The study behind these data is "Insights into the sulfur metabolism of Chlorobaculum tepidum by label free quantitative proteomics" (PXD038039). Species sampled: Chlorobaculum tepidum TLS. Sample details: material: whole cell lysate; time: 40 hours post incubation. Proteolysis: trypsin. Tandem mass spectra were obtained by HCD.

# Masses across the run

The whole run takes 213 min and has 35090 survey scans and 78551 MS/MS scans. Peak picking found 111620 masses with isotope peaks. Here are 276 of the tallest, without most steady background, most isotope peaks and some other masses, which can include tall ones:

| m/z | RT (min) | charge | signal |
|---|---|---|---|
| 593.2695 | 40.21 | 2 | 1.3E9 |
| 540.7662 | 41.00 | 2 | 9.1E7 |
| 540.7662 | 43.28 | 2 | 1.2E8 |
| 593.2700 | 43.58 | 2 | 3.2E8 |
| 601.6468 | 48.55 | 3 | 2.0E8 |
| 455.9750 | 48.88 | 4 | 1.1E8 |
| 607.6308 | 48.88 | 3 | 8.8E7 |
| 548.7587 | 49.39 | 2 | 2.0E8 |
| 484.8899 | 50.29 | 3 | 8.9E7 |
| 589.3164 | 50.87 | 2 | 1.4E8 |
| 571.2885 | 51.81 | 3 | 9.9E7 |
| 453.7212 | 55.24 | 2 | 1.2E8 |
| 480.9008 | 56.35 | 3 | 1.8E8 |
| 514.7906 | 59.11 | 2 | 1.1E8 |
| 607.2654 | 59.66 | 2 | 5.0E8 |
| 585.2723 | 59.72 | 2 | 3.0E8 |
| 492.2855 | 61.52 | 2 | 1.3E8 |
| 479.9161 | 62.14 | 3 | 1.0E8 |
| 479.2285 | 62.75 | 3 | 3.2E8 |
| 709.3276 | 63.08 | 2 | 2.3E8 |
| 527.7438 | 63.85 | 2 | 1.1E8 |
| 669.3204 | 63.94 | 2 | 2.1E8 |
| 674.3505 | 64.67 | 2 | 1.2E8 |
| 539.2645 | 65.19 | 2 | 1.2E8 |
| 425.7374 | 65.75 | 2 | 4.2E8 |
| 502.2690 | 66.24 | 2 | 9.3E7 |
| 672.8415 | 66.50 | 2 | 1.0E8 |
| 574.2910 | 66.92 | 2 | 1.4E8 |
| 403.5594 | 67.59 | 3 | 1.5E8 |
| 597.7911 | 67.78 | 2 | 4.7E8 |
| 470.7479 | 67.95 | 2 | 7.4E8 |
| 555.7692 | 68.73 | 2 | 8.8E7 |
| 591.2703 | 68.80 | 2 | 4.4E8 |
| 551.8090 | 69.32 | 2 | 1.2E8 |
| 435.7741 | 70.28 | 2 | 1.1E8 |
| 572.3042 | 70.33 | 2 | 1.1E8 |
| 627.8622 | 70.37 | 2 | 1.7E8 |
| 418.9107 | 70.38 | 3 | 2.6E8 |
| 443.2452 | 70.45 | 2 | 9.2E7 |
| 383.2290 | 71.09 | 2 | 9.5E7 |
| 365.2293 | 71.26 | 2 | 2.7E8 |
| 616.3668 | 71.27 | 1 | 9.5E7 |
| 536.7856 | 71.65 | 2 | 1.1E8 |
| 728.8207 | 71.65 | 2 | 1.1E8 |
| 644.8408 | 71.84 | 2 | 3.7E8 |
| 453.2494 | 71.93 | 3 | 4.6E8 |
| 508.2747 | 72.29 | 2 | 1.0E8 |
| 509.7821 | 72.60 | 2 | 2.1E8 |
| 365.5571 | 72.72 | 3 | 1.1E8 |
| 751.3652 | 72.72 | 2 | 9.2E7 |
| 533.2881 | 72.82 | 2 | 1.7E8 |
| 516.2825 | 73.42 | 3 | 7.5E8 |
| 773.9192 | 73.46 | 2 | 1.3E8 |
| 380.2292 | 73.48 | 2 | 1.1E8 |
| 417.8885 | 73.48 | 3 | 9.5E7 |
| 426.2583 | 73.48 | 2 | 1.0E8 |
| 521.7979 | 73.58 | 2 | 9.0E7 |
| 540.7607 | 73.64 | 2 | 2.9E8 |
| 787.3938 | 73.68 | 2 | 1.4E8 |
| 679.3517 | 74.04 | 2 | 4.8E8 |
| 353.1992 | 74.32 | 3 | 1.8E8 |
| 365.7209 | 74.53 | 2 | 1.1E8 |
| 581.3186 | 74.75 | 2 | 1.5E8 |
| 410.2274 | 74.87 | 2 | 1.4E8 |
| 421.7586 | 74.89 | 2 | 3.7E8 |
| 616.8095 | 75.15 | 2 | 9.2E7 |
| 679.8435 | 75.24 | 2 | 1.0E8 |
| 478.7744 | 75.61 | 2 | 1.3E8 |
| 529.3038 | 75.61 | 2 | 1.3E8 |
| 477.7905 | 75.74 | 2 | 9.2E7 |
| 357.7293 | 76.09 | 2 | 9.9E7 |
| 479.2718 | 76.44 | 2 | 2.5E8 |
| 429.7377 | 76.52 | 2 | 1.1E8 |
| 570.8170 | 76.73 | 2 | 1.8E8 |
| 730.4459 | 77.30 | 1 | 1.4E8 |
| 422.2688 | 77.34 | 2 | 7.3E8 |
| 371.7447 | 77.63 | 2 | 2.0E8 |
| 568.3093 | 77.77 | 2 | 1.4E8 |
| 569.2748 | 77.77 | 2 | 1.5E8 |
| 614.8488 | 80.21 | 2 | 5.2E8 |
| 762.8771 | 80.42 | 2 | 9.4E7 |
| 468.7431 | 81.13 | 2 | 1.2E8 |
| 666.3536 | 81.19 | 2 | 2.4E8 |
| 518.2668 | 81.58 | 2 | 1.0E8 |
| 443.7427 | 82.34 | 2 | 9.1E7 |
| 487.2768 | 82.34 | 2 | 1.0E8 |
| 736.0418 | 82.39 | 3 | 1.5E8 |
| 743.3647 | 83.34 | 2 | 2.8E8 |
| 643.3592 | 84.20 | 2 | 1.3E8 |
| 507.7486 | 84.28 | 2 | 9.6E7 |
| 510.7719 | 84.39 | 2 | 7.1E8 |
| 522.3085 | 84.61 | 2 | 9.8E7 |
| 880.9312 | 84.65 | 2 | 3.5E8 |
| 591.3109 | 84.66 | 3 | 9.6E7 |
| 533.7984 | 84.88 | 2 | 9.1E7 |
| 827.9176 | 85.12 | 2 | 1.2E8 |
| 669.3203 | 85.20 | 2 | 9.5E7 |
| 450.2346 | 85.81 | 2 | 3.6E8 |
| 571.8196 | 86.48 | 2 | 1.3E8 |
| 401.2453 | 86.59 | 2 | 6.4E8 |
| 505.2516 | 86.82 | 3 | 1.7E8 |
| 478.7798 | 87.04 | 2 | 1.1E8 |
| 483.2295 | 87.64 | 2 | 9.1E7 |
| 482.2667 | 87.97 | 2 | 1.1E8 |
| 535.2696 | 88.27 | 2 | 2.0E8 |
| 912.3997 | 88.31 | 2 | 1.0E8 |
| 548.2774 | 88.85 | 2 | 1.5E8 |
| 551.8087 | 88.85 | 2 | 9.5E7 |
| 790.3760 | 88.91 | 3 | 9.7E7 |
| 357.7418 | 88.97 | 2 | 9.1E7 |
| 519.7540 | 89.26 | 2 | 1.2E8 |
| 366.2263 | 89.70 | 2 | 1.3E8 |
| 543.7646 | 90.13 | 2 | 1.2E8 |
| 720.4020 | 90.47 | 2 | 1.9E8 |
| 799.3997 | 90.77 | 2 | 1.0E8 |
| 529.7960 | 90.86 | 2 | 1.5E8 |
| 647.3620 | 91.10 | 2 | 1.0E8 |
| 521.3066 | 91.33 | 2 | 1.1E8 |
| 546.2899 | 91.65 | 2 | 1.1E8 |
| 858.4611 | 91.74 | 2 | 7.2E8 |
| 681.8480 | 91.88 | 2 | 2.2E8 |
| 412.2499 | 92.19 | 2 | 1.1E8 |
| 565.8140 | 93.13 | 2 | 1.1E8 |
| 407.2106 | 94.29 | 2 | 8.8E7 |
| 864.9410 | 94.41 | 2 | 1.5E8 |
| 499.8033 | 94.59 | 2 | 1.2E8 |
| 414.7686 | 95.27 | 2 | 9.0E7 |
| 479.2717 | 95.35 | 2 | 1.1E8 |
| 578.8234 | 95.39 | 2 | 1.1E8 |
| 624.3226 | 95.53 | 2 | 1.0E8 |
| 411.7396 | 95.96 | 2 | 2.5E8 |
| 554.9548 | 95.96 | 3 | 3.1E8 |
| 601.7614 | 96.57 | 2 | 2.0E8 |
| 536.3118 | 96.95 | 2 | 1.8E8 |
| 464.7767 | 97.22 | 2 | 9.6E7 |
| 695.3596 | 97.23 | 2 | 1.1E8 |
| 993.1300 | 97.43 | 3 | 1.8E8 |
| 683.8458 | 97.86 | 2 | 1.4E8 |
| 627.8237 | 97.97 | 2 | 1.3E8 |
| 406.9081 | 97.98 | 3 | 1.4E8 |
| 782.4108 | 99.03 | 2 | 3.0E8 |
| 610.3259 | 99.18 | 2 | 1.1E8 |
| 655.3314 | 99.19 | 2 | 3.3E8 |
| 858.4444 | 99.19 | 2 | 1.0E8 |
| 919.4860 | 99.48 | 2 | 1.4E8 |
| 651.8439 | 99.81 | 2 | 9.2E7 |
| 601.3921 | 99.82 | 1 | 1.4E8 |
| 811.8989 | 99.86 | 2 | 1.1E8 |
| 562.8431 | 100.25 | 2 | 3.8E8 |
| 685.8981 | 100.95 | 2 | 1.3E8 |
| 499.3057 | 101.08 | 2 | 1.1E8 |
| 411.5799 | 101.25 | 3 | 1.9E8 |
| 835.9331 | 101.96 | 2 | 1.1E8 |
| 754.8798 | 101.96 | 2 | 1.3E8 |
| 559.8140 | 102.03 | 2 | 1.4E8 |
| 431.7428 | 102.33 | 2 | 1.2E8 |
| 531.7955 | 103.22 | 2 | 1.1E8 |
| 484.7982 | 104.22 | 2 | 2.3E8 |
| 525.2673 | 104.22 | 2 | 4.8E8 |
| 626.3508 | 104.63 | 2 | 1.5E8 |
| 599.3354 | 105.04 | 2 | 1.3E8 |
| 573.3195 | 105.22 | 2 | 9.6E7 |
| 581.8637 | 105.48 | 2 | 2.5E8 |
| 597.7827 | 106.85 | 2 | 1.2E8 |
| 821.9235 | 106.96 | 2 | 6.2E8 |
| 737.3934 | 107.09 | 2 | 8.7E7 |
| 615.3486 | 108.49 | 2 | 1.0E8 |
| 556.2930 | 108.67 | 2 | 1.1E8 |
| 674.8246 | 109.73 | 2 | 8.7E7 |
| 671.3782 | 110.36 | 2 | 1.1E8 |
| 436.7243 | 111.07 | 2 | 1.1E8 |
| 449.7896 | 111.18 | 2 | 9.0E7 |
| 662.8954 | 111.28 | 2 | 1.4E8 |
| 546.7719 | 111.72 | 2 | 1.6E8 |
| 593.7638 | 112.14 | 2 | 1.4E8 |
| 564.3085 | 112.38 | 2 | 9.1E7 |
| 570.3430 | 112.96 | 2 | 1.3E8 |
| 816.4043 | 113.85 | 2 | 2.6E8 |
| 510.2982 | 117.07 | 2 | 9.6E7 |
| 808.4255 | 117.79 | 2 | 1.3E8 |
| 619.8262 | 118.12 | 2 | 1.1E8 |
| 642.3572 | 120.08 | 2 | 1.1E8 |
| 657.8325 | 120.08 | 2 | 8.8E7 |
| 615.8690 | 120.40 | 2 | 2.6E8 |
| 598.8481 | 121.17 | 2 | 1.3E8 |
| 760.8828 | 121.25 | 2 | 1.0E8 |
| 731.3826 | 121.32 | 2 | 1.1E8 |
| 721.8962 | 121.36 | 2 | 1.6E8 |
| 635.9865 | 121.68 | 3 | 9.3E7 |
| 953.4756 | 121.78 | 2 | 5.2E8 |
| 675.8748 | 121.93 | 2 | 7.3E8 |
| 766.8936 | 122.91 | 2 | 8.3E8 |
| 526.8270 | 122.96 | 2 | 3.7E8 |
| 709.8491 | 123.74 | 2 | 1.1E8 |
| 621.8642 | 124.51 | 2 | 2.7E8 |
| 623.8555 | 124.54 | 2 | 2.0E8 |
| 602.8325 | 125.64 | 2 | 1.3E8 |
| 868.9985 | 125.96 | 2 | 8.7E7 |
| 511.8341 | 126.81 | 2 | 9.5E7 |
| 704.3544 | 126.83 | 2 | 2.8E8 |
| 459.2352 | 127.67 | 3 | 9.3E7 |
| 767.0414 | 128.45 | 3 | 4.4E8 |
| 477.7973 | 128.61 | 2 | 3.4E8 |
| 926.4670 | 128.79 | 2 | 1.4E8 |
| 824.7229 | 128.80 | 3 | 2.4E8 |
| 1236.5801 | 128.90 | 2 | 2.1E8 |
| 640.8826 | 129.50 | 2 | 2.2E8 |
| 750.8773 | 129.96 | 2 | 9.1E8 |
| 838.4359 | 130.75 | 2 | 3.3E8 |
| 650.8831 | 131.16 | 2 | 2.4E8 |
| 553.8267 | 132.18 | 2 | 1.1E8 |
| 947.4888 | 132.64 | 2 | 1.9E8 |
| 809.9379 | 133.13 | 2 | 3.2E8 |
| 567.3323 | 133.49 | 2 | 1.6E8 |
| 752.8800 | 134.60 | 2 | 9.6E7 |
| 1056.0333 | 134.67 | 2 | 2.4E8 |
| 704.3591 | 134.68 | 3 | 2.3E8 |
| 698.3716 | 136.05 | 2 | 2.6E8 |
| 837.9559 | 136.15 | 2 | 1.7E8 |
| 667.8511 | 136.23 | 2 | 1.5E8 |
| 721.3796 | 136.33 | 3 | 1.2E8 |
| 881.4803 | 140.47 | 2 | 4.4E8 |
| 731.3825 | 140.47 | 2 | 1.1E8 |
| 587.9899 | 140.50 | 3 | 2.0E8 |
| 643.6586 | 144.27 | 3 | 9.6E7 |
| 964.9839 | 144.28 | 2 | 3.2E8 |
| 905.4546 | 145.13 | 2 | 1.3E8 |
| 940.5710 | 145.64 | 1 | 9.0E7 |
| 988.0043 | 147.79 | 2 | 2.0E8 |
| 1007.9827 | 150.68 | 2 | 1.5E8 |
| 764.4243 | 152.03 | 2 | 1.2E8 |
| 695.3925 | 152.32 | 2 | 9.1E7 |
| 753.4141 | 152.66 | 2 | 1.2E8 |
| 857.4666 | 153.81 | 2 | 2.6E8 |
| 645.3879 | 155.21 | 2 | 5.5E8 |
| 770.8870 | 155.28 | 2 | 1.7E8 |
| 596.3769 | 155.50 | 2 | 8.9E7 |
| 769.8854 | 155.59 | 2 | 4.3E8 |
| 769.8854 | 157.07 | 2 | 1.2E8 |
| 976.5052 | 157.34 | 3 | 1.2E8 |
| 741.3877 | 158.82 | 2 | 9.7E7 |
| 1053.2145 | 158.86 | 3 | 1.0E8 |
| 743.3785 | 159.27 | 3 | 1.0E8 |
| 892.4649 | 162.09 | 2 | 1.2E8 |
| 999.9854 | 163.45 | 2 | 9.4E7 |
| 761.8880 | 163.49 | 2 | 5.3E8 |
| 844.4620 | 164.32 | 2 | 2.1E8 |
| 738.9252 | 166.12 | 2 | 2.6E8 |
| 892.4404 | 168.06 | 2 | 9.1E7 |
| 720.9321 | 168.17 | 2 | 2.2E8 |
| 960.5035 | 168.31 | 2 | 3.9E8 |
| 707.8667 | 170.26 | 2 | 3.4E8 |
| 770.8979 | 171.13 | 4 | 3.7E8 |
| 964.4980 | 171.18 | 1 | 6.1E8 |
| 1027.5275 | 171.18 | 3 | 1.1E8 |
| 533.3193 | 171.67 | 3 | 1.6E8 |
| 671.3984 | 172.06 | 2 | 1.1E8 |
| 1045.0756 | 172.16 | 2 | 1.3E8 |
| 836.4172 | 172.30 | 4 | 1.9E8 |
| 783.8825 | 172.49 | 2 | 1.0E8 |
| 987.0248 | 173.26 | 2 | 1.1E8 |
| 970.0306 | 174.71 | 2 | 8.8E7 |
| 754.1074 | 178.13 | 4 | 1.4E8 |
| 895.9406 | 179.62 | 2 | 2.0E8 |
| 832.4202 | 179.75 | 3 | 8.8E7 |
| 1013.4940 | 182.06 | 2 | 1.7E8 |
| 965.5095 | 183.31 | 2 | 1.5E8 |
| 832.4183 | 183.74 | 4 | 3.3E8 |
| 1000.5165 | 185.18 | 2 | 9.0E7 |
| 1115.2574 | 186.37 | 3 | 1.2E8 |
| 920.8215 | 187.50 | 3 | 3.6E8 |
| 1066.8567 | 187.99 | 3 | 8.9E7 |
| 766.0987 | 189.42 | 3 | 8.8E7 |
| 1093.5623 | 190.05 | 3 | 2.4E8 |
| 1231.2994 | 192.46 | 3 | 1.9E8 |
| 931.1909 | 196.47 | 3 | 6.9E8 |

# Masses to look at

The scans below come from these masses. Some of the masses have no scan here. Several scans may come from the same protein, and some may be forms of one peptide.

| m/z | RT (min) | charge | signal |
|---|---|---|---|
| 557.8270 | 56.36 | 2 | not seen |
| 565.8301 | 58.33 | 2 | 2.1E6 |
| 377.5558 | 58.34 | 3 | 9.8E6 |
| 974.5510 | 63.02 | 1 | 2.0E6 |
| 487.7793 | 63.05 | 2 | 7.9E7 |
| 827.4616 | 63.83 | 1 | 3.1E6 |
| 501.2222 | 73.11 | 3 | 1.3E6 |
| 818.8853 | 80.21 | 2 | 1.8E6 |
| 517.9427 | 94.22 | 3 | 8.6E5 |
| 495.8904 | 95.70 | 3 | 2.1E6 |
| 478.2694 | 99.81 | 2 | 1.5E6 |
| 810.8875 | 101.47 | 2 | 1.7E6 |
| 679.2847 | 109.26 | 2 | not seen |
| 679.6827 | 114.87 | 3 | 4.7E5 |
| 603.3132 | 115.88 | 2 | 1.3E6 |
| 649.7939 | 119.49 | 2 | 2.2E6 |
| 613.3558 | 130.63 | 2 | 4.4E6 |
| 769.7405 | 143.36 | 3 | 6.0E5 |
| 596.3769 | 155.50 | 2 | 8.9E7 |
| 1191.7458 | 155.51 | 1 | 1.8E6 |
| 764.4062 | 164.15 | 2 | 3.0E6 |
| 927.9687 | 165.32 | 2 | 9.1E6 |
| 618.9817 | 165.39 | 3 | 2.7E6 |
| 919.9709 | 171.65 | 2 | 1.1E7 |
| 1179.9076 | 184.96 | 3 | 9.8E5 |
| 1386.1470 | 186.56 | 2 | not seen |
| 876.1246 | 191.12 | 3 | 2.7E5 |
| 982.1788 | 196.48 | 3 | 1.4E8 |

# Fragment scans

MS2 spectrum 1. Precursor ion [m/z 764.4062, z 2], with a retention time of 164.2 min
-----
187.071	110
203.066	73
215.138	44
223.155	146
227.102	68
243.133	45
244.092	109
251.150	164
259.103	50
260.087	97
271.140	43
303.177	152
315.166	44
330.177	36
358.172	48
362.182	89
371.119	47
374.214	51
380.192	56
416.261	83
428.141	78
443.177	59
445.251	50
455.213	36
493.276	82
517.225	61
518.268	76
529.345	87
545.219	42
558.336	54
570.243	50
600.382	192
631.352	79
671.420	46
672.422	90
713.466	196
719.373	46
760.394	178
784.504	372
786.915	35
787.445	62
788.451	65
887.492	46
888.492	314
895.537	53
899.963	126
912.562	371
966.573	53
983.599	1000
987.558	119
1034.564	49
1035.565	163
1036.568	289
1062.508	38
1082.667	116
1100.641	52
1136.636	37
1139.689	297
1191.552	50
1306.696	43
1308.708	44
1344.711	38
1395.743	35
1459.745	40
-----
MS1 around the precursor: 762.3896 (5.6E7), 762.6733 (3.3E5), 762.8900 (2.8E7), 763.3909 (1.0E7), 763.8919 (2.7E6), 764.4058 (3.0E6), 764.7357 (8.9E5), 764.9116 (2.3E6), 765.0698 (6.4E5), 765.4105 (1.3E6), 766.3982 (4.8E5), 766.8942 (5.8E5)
Ions assigned: 187.071 (int GE); 203.066 (b2+); 244.092 (int GEG); 260.087 (b3+); 271.140 (int AQA); 303.177 (y3+); 371.119 (b4-H2O+); 416.261 (y4+); 428.141 (b5-H2O+); 517.225 (a6+); 529.345 (y5+); 545.219 (b6+); 600.382 (y6+); 713.466 (y7+); 784.504 (y8+); 895.537 (y9-NH3+); 912.562 (y9+); 966.573 (y10-NH3+); 983.599 (y10+); 1082.667 (y11+); 1139.689 (y12+)
Sequence: SDGEGVAQALALLGAR [secure]

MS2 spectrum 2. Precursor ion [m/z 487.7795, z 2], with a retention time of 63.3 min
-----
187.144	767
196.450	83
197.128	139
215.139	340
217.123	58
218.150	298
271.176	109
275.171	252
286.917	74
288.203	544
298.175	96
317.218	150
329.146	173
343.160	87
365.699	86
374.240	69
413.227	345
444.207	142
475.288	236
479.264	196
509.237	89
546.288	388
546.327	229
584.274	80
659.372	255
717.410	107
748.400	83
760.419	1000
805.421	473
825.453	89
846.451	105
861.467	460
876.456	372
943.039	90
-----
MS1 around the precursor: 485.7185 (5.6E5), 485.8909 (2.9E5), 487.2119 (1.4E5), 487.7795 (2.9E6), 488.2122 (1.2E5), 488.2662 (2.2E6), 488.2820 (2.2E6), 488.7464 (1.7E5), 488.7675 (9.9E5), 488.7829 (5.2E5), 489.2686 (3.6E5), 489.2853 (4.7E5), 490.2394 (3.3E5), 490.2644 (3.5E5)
Ions assigned: 187.144 (a2+); 197.128 (b2-H2O+); 215.139 (b2+); 218.150 (y2+); 298.175 (b3-H2O+); 317.218 (y3+); 329.146 (int NDV); 343.160 (int IND); 444.207 (int TIND); 479.264 (parent-NH3++); 546.288 (y5+); 659.372 (y6+); 760.419 (y7+); 861.467 (y8+)
Sequence: ITTINDVAK [secure]

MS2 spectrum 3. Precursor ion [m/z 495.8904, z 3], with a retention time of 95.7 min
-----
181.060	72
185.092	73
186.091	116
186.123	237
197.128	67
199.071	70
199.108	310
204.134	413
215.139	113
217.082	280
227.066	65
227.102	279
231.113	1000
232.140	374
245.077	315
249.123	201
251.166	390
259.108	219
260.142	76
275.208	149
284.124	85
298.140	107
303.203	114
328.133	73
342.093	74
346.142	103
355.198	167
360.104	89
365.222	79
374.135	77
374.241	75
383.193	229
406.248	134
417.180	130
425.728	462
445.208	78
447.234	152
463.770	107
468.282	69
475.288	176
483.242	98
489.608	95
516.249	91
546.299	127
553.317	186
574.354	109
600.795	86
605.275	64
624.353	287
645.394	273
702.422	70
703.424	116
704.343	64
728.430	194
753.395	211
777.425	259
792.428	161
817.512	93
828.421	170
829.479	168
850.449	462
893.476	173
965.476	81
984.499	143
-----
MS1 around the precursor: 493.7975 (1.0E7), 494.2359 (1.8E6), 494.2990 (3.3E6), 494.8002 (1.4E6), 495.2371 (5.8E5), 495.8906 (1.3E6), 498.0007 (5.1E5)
Ions assigned: 249.123 (a2+); 259.108 (b2-H2O+); 275.208 (y2+); 298.140 (int PEA); 342.093 (int DED-H2O); 360.104 (int DED); 374.135 (b3-H2O+); 406.248 (y3+); 425.728 (y7++); 445.208 (int PEAF); 483.242 (y8++); 553.317 (y4+); 605.275 (y10++); 624.353 (y5+); 704.343 (int PEAFMK); 753.395 (y6+); 850.449 (y7+); 965.476 (y8+)
Sequence: EFDEDPEAFMKK [secure]

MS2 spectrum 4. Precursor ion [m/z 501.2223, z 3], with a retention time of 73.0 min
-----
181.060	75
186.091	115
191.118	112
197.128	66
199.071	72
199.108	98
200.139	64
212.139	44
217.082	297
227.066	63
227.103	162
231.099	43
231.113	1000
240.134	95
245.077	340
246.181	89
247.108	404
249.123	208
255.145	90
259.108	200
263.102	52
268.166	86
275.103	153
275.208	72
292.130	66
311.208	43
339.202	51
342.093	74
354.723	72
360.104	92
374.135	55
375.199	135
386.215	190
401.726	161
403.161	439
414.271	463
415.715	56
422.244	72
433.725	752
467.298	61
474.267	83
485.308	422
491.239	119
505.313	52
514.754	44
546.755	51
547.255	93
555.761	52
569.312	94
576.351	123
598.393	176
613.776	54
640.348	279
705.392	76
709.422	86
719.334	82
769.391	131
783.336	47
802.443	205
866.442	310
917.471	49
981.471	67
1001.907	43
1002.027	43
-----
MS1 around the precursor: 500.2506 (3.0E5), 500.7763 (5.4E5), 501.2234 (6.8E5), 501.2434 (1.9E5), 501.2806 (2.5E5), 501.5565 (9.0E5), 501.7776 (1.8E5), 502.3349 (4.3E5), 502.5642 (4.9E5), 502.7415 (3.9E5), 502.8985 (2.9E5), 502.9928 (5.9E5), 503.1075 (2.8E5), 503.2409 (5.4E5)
Compared with scan 3, this peptide measures about 16.00 Da heavier. Recurring here: that scan's y2+. Shifted by that mass: scan 3's y3+ to 422.244, y4+ to 569.312, y5+ to 640.348, y6+ to 769.391, y7+ to 866.442.
Ions assigned: 249.123 (a2+); 259.108 (b2-H2O+); 275.208 (y2+); 342.093 (int DED-H2O); 360.104 (int DED); 374.135 (b3-H2O+); 401.726 (y7-CH4SO++); 422.244 (y3+); 433.725 (y7++); 491.239 (y8++); 505.313 (y4-CH4SO+); 546.755 (y9-H2O++); 555.761 (y9++); 569.312 (y4+); 576.351 (y5-CH4SO+); 640.348 (y5+); 705.392 (y6-CH4SO+); 769.391 (y6+); 802.443 (y7-CH4SO+); 866.442 (y7+); 917.471 (y8-CH4SO+); 981.471 (y8+)
Sequence: EFDEDPEAFM(ox)KK [secure]

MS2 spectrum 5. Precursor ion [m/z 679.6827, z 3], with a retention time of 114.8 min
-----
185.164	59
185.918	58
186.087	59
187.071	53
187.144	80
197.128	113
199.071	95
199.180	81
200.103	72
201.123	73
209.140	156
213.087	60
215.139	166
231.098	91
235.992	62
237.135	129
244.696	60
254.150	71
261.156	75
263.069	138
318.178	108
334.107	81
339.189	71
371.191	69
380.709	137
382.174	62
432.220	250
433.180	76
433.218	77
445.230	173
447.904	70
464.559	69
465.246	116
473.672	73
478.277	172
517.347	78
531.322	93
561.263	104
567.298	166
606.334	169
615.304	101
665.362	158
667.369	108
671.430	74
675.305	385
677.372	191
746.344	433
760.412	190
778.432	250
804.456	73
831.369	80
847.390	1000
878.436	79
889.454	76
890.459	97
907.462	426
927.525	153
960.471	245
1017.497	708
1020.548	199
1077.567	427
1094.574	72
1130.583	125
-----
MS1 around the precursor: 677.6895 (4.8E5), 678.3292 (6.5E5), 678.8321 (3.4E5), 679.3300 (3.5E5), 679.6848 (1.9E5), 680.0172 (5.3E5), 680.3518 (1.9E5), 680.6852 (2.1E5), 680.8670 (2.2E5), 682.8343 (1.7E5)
Ions assigned: 186.087 (int AN); 187.071 (int AD); 187.144 (int IT-CO); 197.128 (int IT-H2O); 200.103 (int QA); 209.140 (a2+); 213.087 (int TE-H2O); 215.139 (int IT); 231.098 (int TE); 237.135 (b2+); 339.189 (b6++); 380.709 (b7-H2O++); 432.220 (y4+); 445.230 (b8-H2O++); 478.277 (b4+); 561.263 (y5+); 606.334 (b5+); 675.305 (y6+); 677.372 (b6+); 746.344 (y7+); 760.412 (b7-H2O+); 847.390 (y8+); 889.454 (b8-H2O+); 907.462 (b8+); 960.471 (y9+); 1017.497 (y10+); 1020.548 (b9+); 1077.567 (b10+); 1130.583 (y11+)
Sequence: HVLQQATELGITANEAADR [secure]
Likely interfering peptide: M(ox)DSDLIVTFGGGK/2 at m/z 678.33, with 261.156 (y3+); 263.069 (b2+); 318.178 (y4+); 465.246 (y5+); 665.362 (y7+)

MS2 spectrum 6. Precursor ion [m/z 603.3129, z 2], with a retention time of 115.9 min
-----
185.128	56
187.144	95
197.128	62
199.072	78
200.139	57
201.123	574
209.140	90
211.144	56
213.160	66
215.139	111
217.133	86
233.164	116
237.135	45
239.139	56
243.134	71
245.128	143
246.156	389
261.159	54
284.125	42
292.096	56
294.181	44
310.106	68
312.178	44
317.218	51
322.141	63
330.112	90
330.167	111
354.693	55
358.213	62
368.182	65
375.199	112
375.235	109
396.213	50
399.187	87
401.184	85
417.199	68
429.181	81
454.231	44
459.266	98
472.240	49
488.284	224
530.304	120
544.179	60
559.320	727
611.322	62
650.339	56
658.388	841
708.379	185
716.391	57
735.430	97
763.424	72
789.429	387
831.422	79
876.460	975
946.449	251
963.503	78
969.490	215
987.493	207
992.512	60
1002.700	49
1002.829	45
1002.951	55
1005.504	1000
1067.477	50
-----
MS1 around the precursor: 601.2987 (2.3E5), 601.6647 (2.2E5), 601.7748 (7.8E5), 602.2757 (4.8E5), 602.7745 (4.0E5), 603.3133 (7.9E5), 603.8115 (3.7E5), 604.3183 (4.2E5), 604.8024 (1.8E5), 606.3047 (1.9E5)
Ions assigned: 185.128 (int AL); 201.123 (b2+); 215.139 (int LE-CO); 243.134 (int LE); 246.156 (y2+); 330.167 (b3+); 375.199 (y3+); 399.187 (b4-H2O+); 417.199 (b4+); 488.284 (y4+); 559.320 (y5+); 658.388 (y6+); 789.429 (y7+); 831.422 (b8+); 876.460 (y8+); 987.493 (y9-H2O+); 1005.504 (y9+)
Sequence: SLESMVALEAR [secure]

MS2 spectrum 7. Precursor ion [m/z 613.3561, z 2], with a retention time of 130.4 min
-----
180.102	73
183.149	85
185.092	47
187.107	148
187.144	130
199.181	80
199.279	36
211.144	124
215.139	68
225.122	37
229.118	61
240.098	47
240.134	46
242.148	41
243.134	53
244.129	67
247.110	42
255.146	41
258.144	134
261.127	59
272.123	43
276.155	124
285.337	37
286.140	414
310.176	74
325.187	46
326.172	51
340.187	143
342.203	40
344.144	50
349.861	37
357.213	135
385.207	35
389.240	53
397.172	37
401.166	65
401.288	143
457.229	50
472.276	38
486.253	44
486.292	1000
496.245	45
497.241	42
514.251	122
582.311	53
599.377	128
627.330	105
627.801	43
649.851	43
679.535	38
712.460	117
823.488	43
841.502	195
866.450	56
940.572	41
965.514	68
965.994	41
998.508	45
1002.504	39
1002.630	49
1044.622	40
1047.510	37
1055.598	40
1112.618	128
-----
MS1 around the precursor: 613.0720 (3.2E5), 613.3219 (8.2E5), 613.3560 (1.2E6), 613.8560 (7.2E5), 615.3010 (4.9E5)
Ions assigned: 183.149 (int IP-CO); 211.144 (int IP); 215.139 (int EL-CO); 225.122 (int EL-H2O); 229.118 (int VE); 243.134 (int EL); 258.144 (a3+); 272.123 (int GDV); 276.155 (y2+); 286.140 (b3+); 340.187 (int PLE); 342.203 (int VEL); 344.144 (int DVE); 357.213 (a4+); 385.207 (b4+); 389.240 (y3+); 401.166 (int GDVE); 457.229 (int DVEL); 486.253 (a5+); 486.292 (y4+); 496.245 (b5-H2O+); 514.251 (b5+); 599.377 (y5+); 627.330 (b6+); 712.460 (y6+); 823.488 (y7-H2O+); 841.502 (y7+); 940.572 (y8+); 1055.598 (y9+); 1112.618 (y10+)
Sequence: IGDVELIPLEK [secure]

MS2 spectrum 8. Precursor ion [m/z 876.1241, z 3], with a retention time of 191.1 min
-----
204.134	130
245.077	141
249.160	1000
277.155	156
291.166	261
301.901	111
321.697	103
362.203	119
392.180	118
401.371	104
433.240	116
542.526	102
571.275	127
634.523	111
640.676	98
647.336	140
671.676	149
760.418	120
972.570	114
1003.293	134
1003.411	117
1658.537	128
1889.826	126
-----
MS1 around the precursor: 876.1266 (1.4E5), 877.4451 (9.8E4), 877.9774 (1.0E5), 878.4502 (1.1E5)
Ions assigned: 204.134 (y2+); 245.077 (int DE); 249.160 (a2+); 277.155 (b2+); 291.166 (y3+); 362.203 (y4+); 392.180 (b3+); 433.240 (y5+); 647.336 (y7+); 760.418 (y8+); 972.570 (y10+)
Sequence: YIDEVNLLDDHLVDVLLDVAASGK [probable]

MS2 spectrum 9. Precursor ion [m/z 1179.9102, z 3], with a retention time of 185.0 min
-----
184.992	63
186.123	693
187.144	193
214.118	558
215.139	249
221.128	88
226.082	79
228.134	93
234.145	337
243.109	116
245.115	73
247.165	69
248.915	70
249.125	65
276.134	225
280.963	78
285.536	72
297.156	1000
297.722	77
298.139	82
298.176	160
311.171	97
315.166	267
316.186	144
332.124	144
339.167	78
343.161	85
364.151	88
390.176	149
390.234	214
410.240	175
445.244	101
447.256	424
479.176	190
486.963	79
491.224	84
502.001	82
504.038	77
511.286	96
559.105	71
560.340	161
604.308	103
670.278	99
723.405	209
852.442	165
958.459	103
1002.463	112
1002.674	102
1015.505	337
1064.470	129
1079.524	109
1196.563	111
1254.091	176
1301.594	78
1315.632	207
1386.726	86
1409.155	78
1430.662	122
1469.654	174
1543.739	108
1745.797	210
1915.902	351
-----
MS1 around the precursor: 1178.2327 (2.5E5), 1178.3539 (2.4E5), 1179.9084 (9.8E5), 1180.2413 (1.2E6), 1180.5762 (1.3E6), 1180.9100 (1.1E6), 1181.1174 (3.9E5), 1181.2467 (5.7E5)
Ions assigned: 186.123 (a2+); 187.144 (int TL-CO); 214.118 (b2+); 215.139 (int TL); 221.128 (int TF-CO); 228.134 (int NI); 234.145 (y2+); 243.109 (int QN); 249.125 (int TF); 276.134 (int FQ); 297.156 (b3-H2O+); 298.139 (b3-NH3+); 315.166 (b3+); 316.186 (y3-NH3+); 343.161 (int NID); 364.151 (int SFE); 390.176 (int FQN); 390.234 (y4+); 410.240 (b4-H2O+); 447.256 (y5+); 479.176 (int DSFE); 491.224 (int TFQN); 511.286 (b5-H2O+); 560.340 (y6+); 723.405 (y7+); 852.442 (y8+); 958.459 (y17++); 1015.505 (y9+); 1079.524 (y19++); 1196.563 (y21++); 1254.091 (y22++); 1315.632 (y11+); 1430.662 (y12+); 1543.739 (y13+); 1745.797 (y15+); 1915.902 (y17+)
Sequence: NVTLTFQNIDSFEIGLSDIDHYYEYLGGVSK [secure]

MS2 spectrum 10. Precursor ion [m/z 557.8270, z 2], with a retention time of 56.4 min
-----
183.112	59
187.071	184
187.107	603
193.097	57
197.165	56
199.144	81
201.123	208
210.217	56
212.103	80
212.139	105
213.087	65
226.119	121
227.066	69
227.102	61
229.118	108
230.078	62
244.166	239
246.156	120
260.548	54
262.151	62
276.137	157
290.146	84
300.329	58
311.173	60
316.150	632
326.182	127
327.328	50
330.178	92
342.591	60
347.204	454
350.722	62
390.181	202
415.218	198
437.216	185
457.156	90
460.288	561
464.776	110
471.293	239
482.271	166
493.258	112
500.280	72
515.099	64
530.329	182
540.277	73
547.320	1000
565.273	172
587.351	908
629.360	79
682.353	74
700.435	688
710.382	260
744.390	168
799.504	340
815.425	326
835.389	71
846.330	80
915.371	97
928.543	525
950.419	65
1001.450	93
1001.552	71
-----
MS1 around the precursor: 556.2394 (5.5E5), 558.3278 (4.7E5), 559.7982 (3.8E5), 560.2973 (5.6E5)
Ions assigned: 187.107 (b2+); 244.166 (y2+); 316.150 (b3+); 350.722 (y7++); 415.218 (b4+); 464.776 (y9++); 530.329 (y5+); 587.351 (y6+); 700.435 (y7+); 799.504 (y8+); 928.543 (y9+)
Sequence: SVEVLGGTKPK [secure]
Likely interfering peptide: M(ox)KNPDEDNYSITAR/3 at m/z 557.25, with 246.156 (y2+); 276.137 (b2+); 347.204 (y3+); 390.181 (b3+); 460.288 (y4+); 547.320 (y5+); 710.382 (y6+); 846.330 (b7+)

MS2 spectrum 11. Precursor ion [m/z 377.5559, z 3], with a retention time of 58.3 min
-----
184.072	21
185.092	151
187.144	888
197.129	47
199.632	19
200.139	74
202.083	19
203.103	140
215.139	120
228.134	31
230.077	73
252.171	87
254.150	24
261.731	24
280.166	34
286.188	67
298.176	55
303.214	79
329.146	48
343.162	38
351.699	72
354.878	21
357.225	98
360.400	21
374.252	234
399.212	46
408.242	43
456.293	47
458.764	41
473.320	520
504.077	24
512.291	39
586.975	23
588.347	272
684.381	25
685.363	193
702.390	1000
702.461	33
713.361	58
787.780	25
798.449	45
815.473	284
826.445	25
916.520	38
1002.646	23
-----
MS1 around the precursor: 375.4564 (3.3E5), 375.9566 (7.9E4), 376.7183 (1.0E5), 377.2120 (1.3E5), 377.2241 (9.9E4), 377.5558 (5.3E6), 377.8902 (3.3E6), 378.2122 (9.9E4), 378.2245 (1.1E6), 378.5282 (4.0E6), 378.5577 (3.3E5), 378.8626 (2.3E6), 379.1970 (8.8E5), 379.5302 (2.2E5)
Against scan 2, the neutral mass is about 156.10 Da heavier. Recurring here: that scan's b2+. Moved by the same mass: that scan's y2+ to 374.252 (y3+ here), y3+ to 473.320 (y4+ here), y5+ to 702.390 (y6+ here), y6+ to 815.473 (y7+ here), y7+ to 916.520 (y8+ here).
Ions assigned: 185.092 (int TT-H2O); 187.144 (a2+); 197.129 (b2-H2O+); 200.139 (int AK); 202.083 (int ND-CO); 203.103 (int TT); 215.139 (b2+); 228.134 (int IN); 230.077 (int ND); 286.188 (y2-NH3+); 298.176 (b3-H2O+); 303.214 (y2+); 329.146 (int NDV); 343.162 (int IND); 351.699 (y6++); 357.225 (y3-NH3+); 374.252 (y3+); 408.242 (y7++); 456.293 (y4-NH3+); 458.764 (y8++); 473.320 (y4+); 588.347 (y5+); 684.381 (y6-H2O+); 685.363 (y6-NH3+); 702.390 (y6+); 798.449 (y7-NH3+); 815.473 (y7+); 916.520 (y8+)
Sequence: ITTINDVAKR [secure]

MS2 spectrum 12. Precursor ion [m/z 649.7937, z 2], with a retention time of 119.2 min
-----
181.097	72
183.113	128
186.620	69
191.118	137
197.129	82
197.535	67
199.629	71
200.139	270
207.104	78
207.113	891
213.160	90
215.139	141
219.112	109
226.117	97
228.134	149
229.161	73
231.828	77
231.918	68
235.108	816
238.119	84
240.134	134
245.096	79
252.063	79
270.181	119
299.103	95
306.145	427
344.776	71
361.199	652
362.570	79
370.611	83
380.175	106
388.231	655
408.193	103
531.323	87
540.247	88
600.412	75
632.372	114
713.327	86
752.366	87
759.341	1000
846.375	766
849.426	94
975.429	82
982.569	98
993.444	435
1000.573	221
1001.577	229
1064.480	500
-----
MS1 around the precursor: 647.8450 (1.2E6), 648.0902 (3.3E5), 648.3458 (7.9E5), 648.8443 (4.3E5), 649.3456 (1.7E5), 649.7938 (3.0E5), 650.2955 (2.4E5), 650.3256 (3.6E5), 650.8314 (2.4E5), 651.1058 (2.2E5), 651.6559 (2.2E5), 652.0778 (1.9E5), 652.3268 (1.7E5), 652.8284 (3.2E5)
Ions assigned: 191.118 (int FA-CO); 207.113 (a2+); 219.112 (int FA); 235.108 (b2+); 306.145 (b3+); 361.199 (y2+); 380.175 (y6++); 540.247 (b5+); 759.341 (y6+); 846.375 (y7+); 975.429 (y8-H2O+); 993.444 (y8+); 1064.480 (y9+)
Sequence: SFAFSPEGDWR [secure]

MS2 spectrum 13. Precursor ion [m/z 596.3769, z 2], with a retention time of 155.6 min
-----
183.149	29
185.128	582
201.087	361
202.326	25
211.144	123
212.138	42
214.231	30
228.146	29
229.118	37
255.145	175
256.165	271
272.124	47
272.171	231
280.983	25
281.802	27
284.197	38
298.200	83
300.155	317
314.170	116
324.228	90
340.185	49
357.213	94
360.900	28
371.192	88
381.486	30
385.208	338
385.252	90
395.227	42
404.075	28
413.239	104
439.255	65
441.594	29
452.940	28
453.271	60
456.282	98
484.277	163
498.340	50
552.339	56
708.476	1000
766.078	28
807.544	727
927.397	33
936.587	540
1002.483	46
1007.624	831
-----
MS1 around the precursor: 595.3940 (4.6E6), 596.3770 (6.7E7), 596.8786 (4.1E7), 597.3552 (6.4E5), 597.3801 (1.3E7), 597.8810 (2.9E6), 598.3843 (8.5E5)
Ions assigned: 183.149 (int LP-CO); 185.128 (b2+); 201.087 (int AE); 211.144 (int LP); 229.118 (int EV); 255.145 (y2-NH3+); 256.165 (b3+); 272.171 (y2+); 298.200 (y5++); 300.155 (int AEV); 314.170 (int LAE); 324.228 (int LPL); 357.213 (a4+); 385.208 (b4+); 385.252 (y3+); 413.239 (int LAEV); 439.255 (int EVLP); 456.282 (a5+); 484.277 (b5+); 498.340 (y4+); 552.339 (y10-NH3++); 708.476 (y6+); 807.544 (y7+); 936.587 (y8+); 1007.624 (y9+)
Sequence: ALAEVLPLIPR [secure]

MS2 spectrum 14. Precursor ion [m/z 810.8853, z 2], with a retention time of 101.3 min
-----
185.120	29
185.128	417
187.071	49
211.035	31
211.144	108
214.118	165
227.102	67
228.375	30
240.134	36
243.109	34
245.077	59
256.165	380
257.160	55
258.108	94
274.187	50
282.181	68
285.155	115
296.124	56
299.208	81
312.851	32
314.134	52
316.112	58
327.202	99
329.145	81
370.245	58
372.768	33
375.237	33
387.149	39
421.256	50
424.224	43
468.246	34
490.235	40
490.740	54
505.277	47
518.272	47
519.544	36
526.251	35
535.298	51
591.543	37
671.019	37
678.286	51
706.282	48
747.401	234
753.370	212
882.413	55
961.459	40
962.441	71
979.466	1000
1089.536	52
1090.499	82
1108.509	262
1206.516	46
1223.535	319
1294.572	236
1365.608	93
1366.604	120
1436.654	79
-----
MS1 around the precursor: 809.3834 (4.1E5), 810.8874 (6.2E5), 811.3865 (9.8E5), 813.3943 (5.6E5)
Ions assigned: 185.128 (b2+); 187.071 (int AD); 214.118 (int AAA); 227.102 (int EP); 245.077 (int DE); 256.165 (b3+); 257.160 (y2-NH3+); 258.108 (int AAD); 274.187 (y2+); 285.155 (int AAAA); 296.124 (int PES-H2O); 299.208 (a4+); 314.134 (int PES); 316.112 (int ADE); 327.202 (b4+); 329.145 (int AAAD); 387.149 (int AADE); 421.256 (y3+); 490.235 (y8++); 518.272 (y4-NH3+); 535.298 (y4+); 706.282 (int PESMNF); 753.370 (y6+); 882.413 (y7+); 961.459 (y8-H2O+); 962.441 (y8-NH3+); 979.466 (y8+); 1090.499 (y9-H2O+); 1108.509 (y9+); 1206.516 (y10-NH3+); 1223.535 (y10+); 1294.572 (y11+); 1365.608 (y12+); 1366.604 (y12+ isotope); 1436.654 (y13+)
Sequence: LAAAADEPESMNFVR [secure]

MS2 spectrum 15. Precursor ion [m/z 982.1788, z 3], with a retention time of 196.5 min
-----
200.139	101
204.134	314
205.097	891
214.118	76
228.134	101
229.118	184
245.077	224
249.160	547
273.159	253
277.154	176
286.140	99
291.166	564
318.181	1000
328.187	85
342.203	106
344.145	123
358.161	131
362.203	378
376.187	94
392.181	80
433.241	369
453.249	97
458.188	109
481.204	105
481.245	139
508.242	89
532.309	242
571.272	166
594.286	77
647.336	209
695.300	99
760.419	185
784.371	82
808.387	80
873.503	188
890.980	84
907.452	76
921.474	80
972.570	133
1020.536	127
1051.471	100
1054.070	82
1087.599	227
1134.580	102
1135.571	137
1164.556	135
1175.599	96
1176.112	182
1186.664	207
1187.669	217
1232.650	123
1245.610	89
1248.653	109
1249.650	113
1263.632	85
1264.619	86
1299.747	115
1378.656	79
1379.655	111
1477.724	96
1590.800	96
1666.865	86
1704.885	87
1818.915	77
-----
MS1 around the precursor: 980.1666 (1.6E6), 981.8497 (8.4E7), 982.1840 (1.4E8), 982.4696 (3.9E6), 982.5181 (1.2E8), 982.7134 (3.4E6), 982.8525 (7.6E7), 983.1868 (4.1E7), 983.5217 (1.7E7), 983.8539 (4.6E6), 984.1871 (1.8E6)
Compared with scan 8, this peptide measures about 318.16 Da heavier. Recurring here: scan 8's y2+, y3+, y4+, y5+, y7+, y8+ and y10+.
Ions assigned: 204.134 (y2+); 205.097 (b2+); 229.118 (int ID); 245.077 (int DE); 249.160 (int LY-CO); 273.159 (y3-H2O+); 277.154 (int LY); 286.140 (int DVA); 291.166 (y3+); 318.181 (b3+); 328.187 (int VN(deam)L); 342.203 (int N(deam)LL); 344.145 (int DEV); 358.161 (int IDE); 362.203 (y4+); 392.181 (int YID); 433.241 (y5+); 453.249 (a4+); 481.204 (int LDDH); 481.245 (b4+); 532.309 (y6+); 647.336 (y7+); 760.419 (y8+); 873.503 (y9+); 972.570 (y10+); 1054.070 (y20++); 1087.599 (y11+); 1176.112 (y22++); 1186.664 (y12+); 1187.669 (y12+ isotope); 1232.650 (y23++); 1299.747 (y13+); 1666.865 (y16+)
Sequence: GFLYIDEVN(deam)LLDDHLVDVLLDVAASGK [probable]

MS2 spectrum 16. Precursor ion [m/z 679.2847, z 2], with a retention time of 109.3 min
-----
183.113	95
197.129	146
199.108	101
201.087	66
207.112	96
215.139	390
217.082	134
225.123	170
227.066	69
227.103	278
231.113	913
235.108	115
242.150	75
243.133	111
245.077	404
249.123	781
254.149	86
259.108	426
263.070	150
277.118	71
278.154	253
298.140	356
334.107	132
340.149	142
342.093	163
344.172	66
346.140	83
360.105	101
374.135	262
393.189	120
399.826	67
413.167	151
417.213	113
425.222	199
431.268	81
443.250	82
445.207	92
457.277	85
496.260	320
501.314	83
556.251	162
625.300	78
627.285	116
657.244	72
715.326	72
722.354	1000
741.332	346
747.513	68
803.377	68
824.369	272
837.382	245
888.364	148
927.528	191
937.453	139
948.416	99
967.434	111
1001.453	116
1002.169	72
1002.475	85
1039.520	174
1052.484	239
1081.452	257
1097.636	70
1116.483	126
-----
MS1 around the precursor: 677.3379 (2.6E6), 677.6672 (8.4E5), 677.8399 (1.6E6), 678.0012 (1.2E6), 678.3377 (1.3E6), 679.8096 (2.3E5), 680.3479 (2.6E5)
Against scan 3, this peptide measures about 128.09 Da lighter. Shifted by that mass: that scan's y3+ to 278.154 (y2+ here), y4+ to 425.222 (y3+ here), y5+ to 496.260 (y4+ here), y6+ to 625.300 (y5+ here), y7+ to 722.354 (y6+ here).
Ions assigned: 249.123 (a2+); 259.108 (b2-H2O+); 277.118 (b2+); 278.154 (y2+); 298.140 (int PEA); 342.093 (int DED-H2O); 360.105 (int DED); 374.135 (b3-H2O+); 413.167 (int DPEA); 425.222 (y3+); 445.207 (int PEAF); 496.260 (y4+); 625.300 (y5+); 722.354 (y6+); 837.382 (y7+); 948.416 (y8-H2O+); 1081.452 (y9+)
Sequence: EFDEDPEAFMK [secure]

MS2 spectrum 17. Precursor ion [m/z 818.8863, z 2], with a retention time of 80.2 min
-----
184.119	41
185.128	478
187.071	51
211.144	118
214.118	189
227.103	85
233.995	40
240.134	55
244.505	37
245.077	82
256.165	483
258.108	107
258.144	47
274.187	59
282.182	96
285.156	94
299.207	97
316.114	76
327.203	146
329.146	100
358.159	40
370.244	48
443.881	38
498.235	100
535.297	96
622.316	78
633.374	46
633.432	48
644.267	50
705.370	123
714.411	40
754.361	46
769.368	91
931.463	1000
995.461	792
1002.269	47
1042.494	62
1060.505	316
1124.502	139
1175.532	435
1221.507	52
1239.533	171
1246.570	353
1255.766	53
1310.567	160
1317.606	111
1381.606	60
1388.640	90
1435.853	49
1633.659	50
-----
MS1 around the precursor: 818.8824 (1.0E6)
Relative to scan 14, the neutral mass is about 16.00 Da heavier. The peaks in common include that scan's b2+, b3+, b4+, y2+ and y4+. Moved by the same mass, divided by the ion's charge: scan 14's y6+ to 769.368, y8+ to 995.461, y8++ to 498.235, y9+ to 1124.502, y10+ to 1239.533.
Ions assigned: 185.128 (b2+); 214.118 (int AAA); 256.165 (b3+); 258.108 (int AAD); 274.187 (y2+); 285.156 (int AAAA); 299.207 (a4+); 316.114 (int ADE); 327.203 (b4+); 329.146 (int AAAD); 498.235 (y8++); 535.297 (y4+); 705.370 (y6-CH4SO+); 769.368 (y6+); 931.463 (y8-CH4SO+); 995.461 (y8+); 1060.505 (y9-CH4SO+); 1124.502 (y9+); 1175.532 (y10-CH4SO+); 1239.533 (y10+); 1246.570 (y11-CH4SO+); 1310.567 (y11+); 1317.606 (y12-CH4SO+); 1381.606 (y12+); 1388.640 (y13-CH4SO+)
Sequence: LAAAADEPESM(ox)NFVR [secure]

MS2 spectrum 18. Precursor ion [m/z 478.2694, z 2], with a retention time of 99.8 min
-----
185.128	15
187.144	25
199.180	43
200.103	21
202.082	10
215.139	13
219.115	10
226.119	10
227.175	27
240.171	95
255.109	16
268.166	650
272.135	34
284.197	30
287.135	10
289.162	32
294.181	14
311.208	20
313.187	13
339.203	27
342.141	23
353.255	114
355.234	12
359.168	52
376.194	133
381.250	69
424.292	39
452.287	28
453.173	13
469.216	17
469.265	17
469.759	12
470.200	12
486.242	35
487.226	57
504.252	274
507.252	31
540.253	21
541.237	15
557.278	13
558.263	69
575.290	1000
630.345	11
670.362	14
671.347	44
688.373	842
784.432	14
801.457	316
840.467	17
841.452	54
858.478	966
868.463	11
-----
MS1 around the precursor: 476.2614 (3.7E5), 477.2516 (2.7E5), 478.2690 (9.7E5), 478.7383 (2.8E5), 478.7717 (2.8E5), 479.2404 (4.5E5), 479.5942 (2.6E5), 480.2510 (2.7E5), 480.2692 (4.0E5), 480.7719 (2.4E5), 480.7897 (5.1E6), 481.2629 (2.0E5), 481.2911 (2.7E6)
Ions assigned: 185.128 (int LA); 199.180 (int LL-CO); 200.103 (int AQ); 202.082 (int SN); 227.175 (int LL); 240.171 (a3+); 268.166 (b3+); 272.135 (y2-NH3+); 284.197 (int GLL); 287.135 (int AQS); 289.162 (y2+); 313.187 (int LAQ); 353.255 (a4+); 355.234 (int GLLA); 359.168 (y3-NH3+); 376.194 (y3+); 381.250 (b4+); 424.292 (a5+); 452.287 (b5+); 469.265 (parent-H2O++); 469.759 (parent-NH3++); 486.242 (y4-H2O+); 487.226 (y4-NH3+); 504.252 (y4+); 557.278 (y5-H2O+); 558.263 (y5-NH3+); 575.290 (y5+); 670.362 (y6-H2O+); 671.347 (y6-NH3+); 688.373 (y6+); 784.432 (y7-NH3+); 801.457 (y7+); 840.467 (y8-H2O+); 841.452 (y8-NH3+); 858.478 (y8+)
Sequence: PGLLAQSNR [secure]

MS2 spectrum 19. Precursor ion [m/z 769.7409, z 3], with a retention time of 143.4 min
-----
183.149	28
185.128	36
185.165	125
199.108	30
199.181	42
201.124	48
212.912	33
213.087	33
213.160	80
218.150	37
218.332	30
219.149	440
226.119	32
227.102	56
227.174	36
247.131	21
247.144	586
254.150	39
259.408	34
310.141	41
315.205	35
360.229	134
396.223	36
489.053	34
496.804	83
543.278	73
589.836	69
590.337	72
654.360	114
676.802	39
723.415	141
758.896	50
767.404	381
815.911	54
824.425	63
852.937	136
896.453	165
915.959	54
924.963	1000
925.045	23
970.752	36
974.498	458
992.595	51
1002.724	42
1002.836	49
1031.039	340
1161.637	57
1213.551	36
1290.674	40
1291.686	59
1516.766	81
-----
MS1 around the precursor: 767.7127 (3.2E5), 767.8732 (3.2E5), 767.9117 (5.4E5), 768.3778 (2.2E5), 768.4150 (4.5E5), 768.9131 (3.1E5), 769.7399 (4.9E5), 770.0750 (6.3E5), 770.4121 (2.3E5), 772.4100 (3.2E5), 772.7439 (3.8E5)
Ions assigned: 185.165 (int VL-CO); 199.108 (int PE-CO); 199.181 (int LL-CO); 213.160 (int VL); 219.149 (a2+); 226.119 (int PQ); 227.102 (int PE); 227.174 (int LL); 247.144 (b2+); 360.229 (b3+); 496.804 (y8++); 589.836 (y10++); 590.337 (y10++ isotope); 654.360 (y11++); 723.415 (y6+); 758.896 (y13-NH3++); 767.404 (y13++); 815.911 (y14-NH3++); 824.425 (y14++); 852.937 (y15++); 896.453 (y16++); 915.959 (y17-H2O++); 924.963 (y17++); 974.498 (y18++); 992.595 (y8+); 1031.039 (y19++); 1161.637 (y10-NH3+); 1290.674 (y11-NH3+); 1291.686 (y11-NH3+ isotope); 1516.766 (y13-NH3+)
Sequence: FVLVGSGNPEEGELRPQLLD(-h2o)R [favoured]

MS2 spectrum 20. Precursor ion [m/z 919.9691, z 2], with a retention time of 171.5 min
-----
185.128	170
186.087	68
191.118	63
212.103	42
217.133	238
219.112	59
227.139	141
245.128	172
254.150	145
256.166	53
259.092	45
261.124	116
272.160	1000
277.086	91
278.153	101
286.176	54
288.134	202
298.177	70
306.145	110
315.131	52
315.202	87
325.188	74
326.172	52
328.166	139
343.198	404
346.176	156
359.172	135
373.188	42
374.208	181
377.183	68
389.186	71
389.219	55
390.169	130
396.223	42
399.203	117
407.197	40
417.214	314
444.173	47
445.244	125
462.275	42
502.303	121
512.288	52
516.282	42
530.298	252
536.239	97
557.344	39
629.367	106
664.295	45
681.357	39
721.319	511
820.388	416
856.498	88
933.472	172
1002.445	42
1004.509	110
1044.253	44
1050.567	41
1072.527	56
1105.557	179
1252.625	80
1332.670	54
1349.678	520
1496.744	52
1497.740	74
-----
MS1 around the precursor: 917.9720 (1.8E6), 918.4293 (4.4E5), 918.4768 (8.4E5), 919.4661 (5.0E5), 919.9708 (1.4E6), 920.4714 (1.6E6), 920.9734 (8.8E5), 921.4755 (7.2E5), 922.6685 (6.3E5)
Ions assigned: 185.128 (int AL); 186.087 (int GQ); 191.118 (int AF-CO); 217.133 (int FP-CO); 219.112 (int AF); 245.128 (int FP); 254.150 (b3-H2O+); 256.166 (int ALA); 259.092 (int EE); 261.124 (y2-NH3+); 272.160 (b3+); 278.153 (y2+); 286.176 (int TAI); 315.131 (int GQE); 315.202 (a4+); 325.188 (b4-H2O+); 328.166 (int PFT-H2O); 343.198 (b4+); 346.176 (int PFT); 389.186 (y3-H2O+); 390.169 (y3-NH3+); 407.197 (y3+); 417.214 (int PFTA); 444.173 (int GQEE); 530.298 (int PFTAI); 536.239 (y4+); 629.367 (int PFTAIV); 664.295 (y5+); 721.319 (y6+); 820.388 (y7+); 933.472 (y8+); 1004.509 (y9+); 1105.557 (y10+); 1252.625 (y11+); 1349.678 (y12+); 1496.744 (y13+); 1497.740 (y13+ isotope)
Sequence: SALAFPFTAIVGQEEMK [secure]

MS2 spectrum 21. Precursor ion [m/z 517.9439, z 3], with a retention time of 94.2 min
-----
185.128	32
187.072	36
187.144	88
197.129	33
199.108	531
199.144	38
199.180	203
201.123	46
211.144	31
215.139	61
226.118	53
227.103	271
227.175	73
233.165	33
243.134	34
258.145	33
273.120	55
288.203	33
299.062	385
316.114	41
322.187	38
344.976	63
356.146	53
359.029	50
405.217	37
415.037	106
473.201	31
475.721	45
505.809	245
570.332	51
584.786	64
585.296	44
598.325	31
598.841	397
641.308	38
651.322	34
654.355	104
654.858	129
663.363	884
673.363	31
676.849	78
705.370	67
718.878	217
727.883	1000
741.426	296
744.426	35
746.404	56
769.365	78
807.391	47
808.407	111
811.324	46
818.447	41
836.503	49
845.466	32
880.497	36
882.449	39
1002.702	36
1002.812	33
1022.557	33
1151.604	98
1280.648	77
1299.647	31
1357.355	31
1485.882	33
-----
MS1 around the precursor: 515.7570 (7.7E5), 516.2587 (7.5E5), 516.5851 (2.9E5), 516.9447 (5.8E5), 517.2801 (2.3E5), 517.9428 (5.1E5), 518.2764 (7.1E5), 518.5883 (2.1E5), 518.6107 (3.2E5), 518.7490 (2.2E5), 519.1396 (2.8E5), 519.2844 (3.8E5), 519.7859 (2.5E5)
Ions assigned: 187.072 (int EG); 199.108 (a2+); 199.180 (int LL-CO); 215.139 (int EL-CO); 226.118 (int PQ); 227.103 (b2+); 227.175 (int LL); 243.134 (int EL); 273.120 (y2-NH3+); 316.114 (int EEG); 356.146 (b3+); 505.809 (y8++); 570.332 (y9++); 598.841 (y10++); 654.355 (y11-H2O++); 654.858 (y11-H2O++ isotope); 663.363 (y11++); 718.878 (y12-H2O++); 727.883 (y12++); 741.426 (y6+); 880.497 (y7-NH3+)
Sequence: PEEGELRPQLLDR [secure]

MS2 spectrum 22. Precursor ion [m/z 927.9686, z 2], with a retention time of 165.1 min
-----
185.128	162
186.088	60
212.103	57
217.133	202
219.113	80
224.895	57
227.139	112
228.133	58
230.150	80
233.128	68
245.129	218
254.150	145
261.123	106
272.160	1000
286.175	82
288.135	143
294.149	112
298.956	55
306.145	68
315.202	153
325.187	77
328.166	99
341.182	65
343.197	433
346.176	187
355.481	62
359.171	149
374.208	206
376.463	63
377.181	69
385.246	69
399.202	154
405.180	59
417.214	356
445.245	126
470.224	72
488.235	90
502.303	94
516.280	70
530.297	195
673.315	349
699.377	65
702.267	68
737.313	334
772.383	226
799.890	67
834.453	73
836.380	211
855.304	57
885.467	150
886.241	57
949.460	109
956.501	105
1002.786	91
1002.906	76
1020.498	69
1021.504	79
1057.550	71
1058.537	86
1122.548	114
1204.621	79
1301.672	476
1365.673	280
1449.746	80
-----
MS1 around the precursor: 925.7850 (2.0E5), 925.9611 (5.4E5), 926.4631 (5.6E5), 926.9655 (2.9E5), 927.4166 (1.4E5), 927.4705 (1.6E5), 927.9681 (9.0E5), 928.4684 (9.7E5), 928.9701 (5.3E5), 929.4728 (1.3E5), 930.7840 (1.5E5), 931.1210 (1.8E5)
Compared with scan 20, the neutral mass is about 16.00 Da heavier. Recurring here: scan 20's b3+ and b4+. Shifted by that mass: that scan's y2+ to 294.149, y6+ to 737.313, y7+ to 836.380, y8+ to 949.460, y9+ to 1020.498.
Ions assigned: 230.150 (y2-CH4SO+); 254.150 (b3-H2O+); 272.160 (b3+); 286.175 (int TAI); 294.149 (y2+); 315.202 (a4+); 325.187 (b4-H2O+); 328.166 (int PFT-H2O); 343.197 (b4+); 346.176 (int PFT); 385.246 (int TAIV); 405.180 (y3-H2O+); 417.214 (int PFTA); 488.235 (y4-CH4SO+); 530.297 (int PFTAI); 673.315 (y6-CH4SO+); 737.313 (y6+); 772.383 (y7-CH4SO+); 836.380 (y7+); 885.467 (y8-CH4SO+); 949.460 (y8+); 956.501 (y9-CH4SO+); 1020.498 (y9+); 1021.504 (y9+ isotope); 1057.550 (y10-CH4SO+); 1204.621 (y11-CH4SO+); 1301.672 (y12-CH4SO+); 1365.673 (y12+)
Sequence: SALAFPFTAIVGQEEM(ox)K [secure]

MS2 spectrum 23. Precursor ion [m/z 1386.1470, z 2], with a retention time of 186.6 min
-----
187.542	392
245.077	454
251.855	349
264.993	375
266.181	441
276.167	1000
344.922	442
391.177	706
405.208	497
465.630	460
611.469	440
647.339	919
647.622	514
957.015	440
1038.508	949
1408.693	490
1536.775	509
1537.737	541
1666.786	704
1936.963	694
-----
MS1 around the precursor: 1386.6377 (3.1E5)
Ions assigned: 245.077 (int DE); 276.167 (y2+); 391.177 (b3+); 405.208 (y3+); 647.339 (y5+); 1038.508 (y8+); 1408.693 (y11+); 1536.775 (y12+); 1936.963 (y16+)
Sequence: GFWEADEGTIEQLQELYDELETR [probable]

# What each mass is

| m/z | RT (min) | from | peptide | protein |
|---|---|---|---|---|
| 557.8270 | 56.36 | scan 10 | SVEVLGGTKPK | bchH-1 |
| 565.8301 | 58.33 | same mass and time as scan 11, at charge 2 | ITTINDVAKR | bchI |
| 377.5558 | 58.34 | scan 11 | ITTINDVAKR | bchI |
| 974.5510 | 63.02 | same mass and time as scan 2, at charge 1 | ITTINDVAK | bchI |
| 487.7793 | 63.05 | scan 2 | ITTINDVAK | bchI |
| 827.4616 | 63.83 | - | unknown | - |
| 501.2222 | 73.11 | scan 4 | EFDEDPEAFM(ox)KK | bchI |
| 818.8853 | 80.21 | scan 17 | LAAAADEPESM(ox)NFVR | bchH-1 |
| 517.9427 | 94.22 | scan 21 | PEEGELRPQLLDR | bchI |
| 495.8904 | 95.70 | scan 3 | EFDEDPEAFMKK | bchI |
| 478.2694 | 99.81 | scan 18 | PGLLAQSNR | bchI |
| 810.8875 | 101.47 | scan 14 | LAAAADEPESMNFVR | bchH-1 |
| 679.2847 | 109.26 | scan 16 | EFDEDPEAFMK | bchI |
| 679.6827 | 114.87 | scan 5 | HVLQQATELGITANEAADR | bchH-1 |
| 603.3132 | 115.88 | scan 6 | SLESMVALEAR | bchH-1 |
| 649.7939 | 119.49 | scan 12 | SFAFSPEGDWR | bchH-1 |
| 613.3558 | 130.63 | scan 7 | IGDVELIPLEK | bchH-1 |
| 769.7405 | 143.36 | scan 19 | FVLVGSGNPEEGELRPQLLD(-h2o)R (uncertain) | bchI, if the peptide is right |
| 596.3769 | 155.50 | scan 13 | ALAEVLPLIPR | bchI |
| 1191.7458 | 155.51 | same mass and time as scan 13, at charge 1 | ALAEVLPLIPR | bchI |
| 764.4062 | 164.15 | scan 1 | SDGEGVAQALALLGAR | bchH-1 |
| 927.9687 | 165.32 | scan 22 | SALAFPFTAIVGQEEM(ox)K | bchI |
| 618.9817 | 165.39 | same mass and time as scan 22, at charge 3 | SALAFPFTAIVGQEEM(ox)K | bchI |
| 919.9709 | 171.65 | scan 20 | SALAFPFTAIVGQEEMK | bchI |
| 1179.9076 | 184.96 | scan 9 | NVTLTFQNIDSFEIGLSDIDHYYEYLGGVSK | bchH-1 |
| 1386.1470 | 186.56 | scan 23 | GFWEADEGTIEQLQELYDELETR | bchH-1 |
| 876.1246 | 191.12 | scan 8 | YIDEVNLLDDHLVDVLLDVAASGK | bchI |
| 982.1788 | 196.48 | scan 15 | GFLYIDEVN(deam)LLDDHLVDVLLDVAASGK | bchI |

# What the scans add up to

- Scans 1, 5, 6, 7, 9, 10, 12, 14, 17 and 23: 9 peptides of magnesium chelatase (bchH-1, Q8KB39). These scans cover residues 935-950, 959-969, 1002-1016, 1018-1036, 1073-1083, 1095-1136, 1153-1163 and 1247-1269 of its 1278 residues.
- Scans 2, 3, 4, 8, 11, 13, 15, 16, 18, 20, 21 and 22: 10 peptides of Magnesium-chelatase 38 kDa subunit (bchI, Q93SW1). These scans cover residues 45-61, 92-102, 173-208, 232-244, 251-260 and 269-280 of its 392 residues. Scan 19 may belong here too.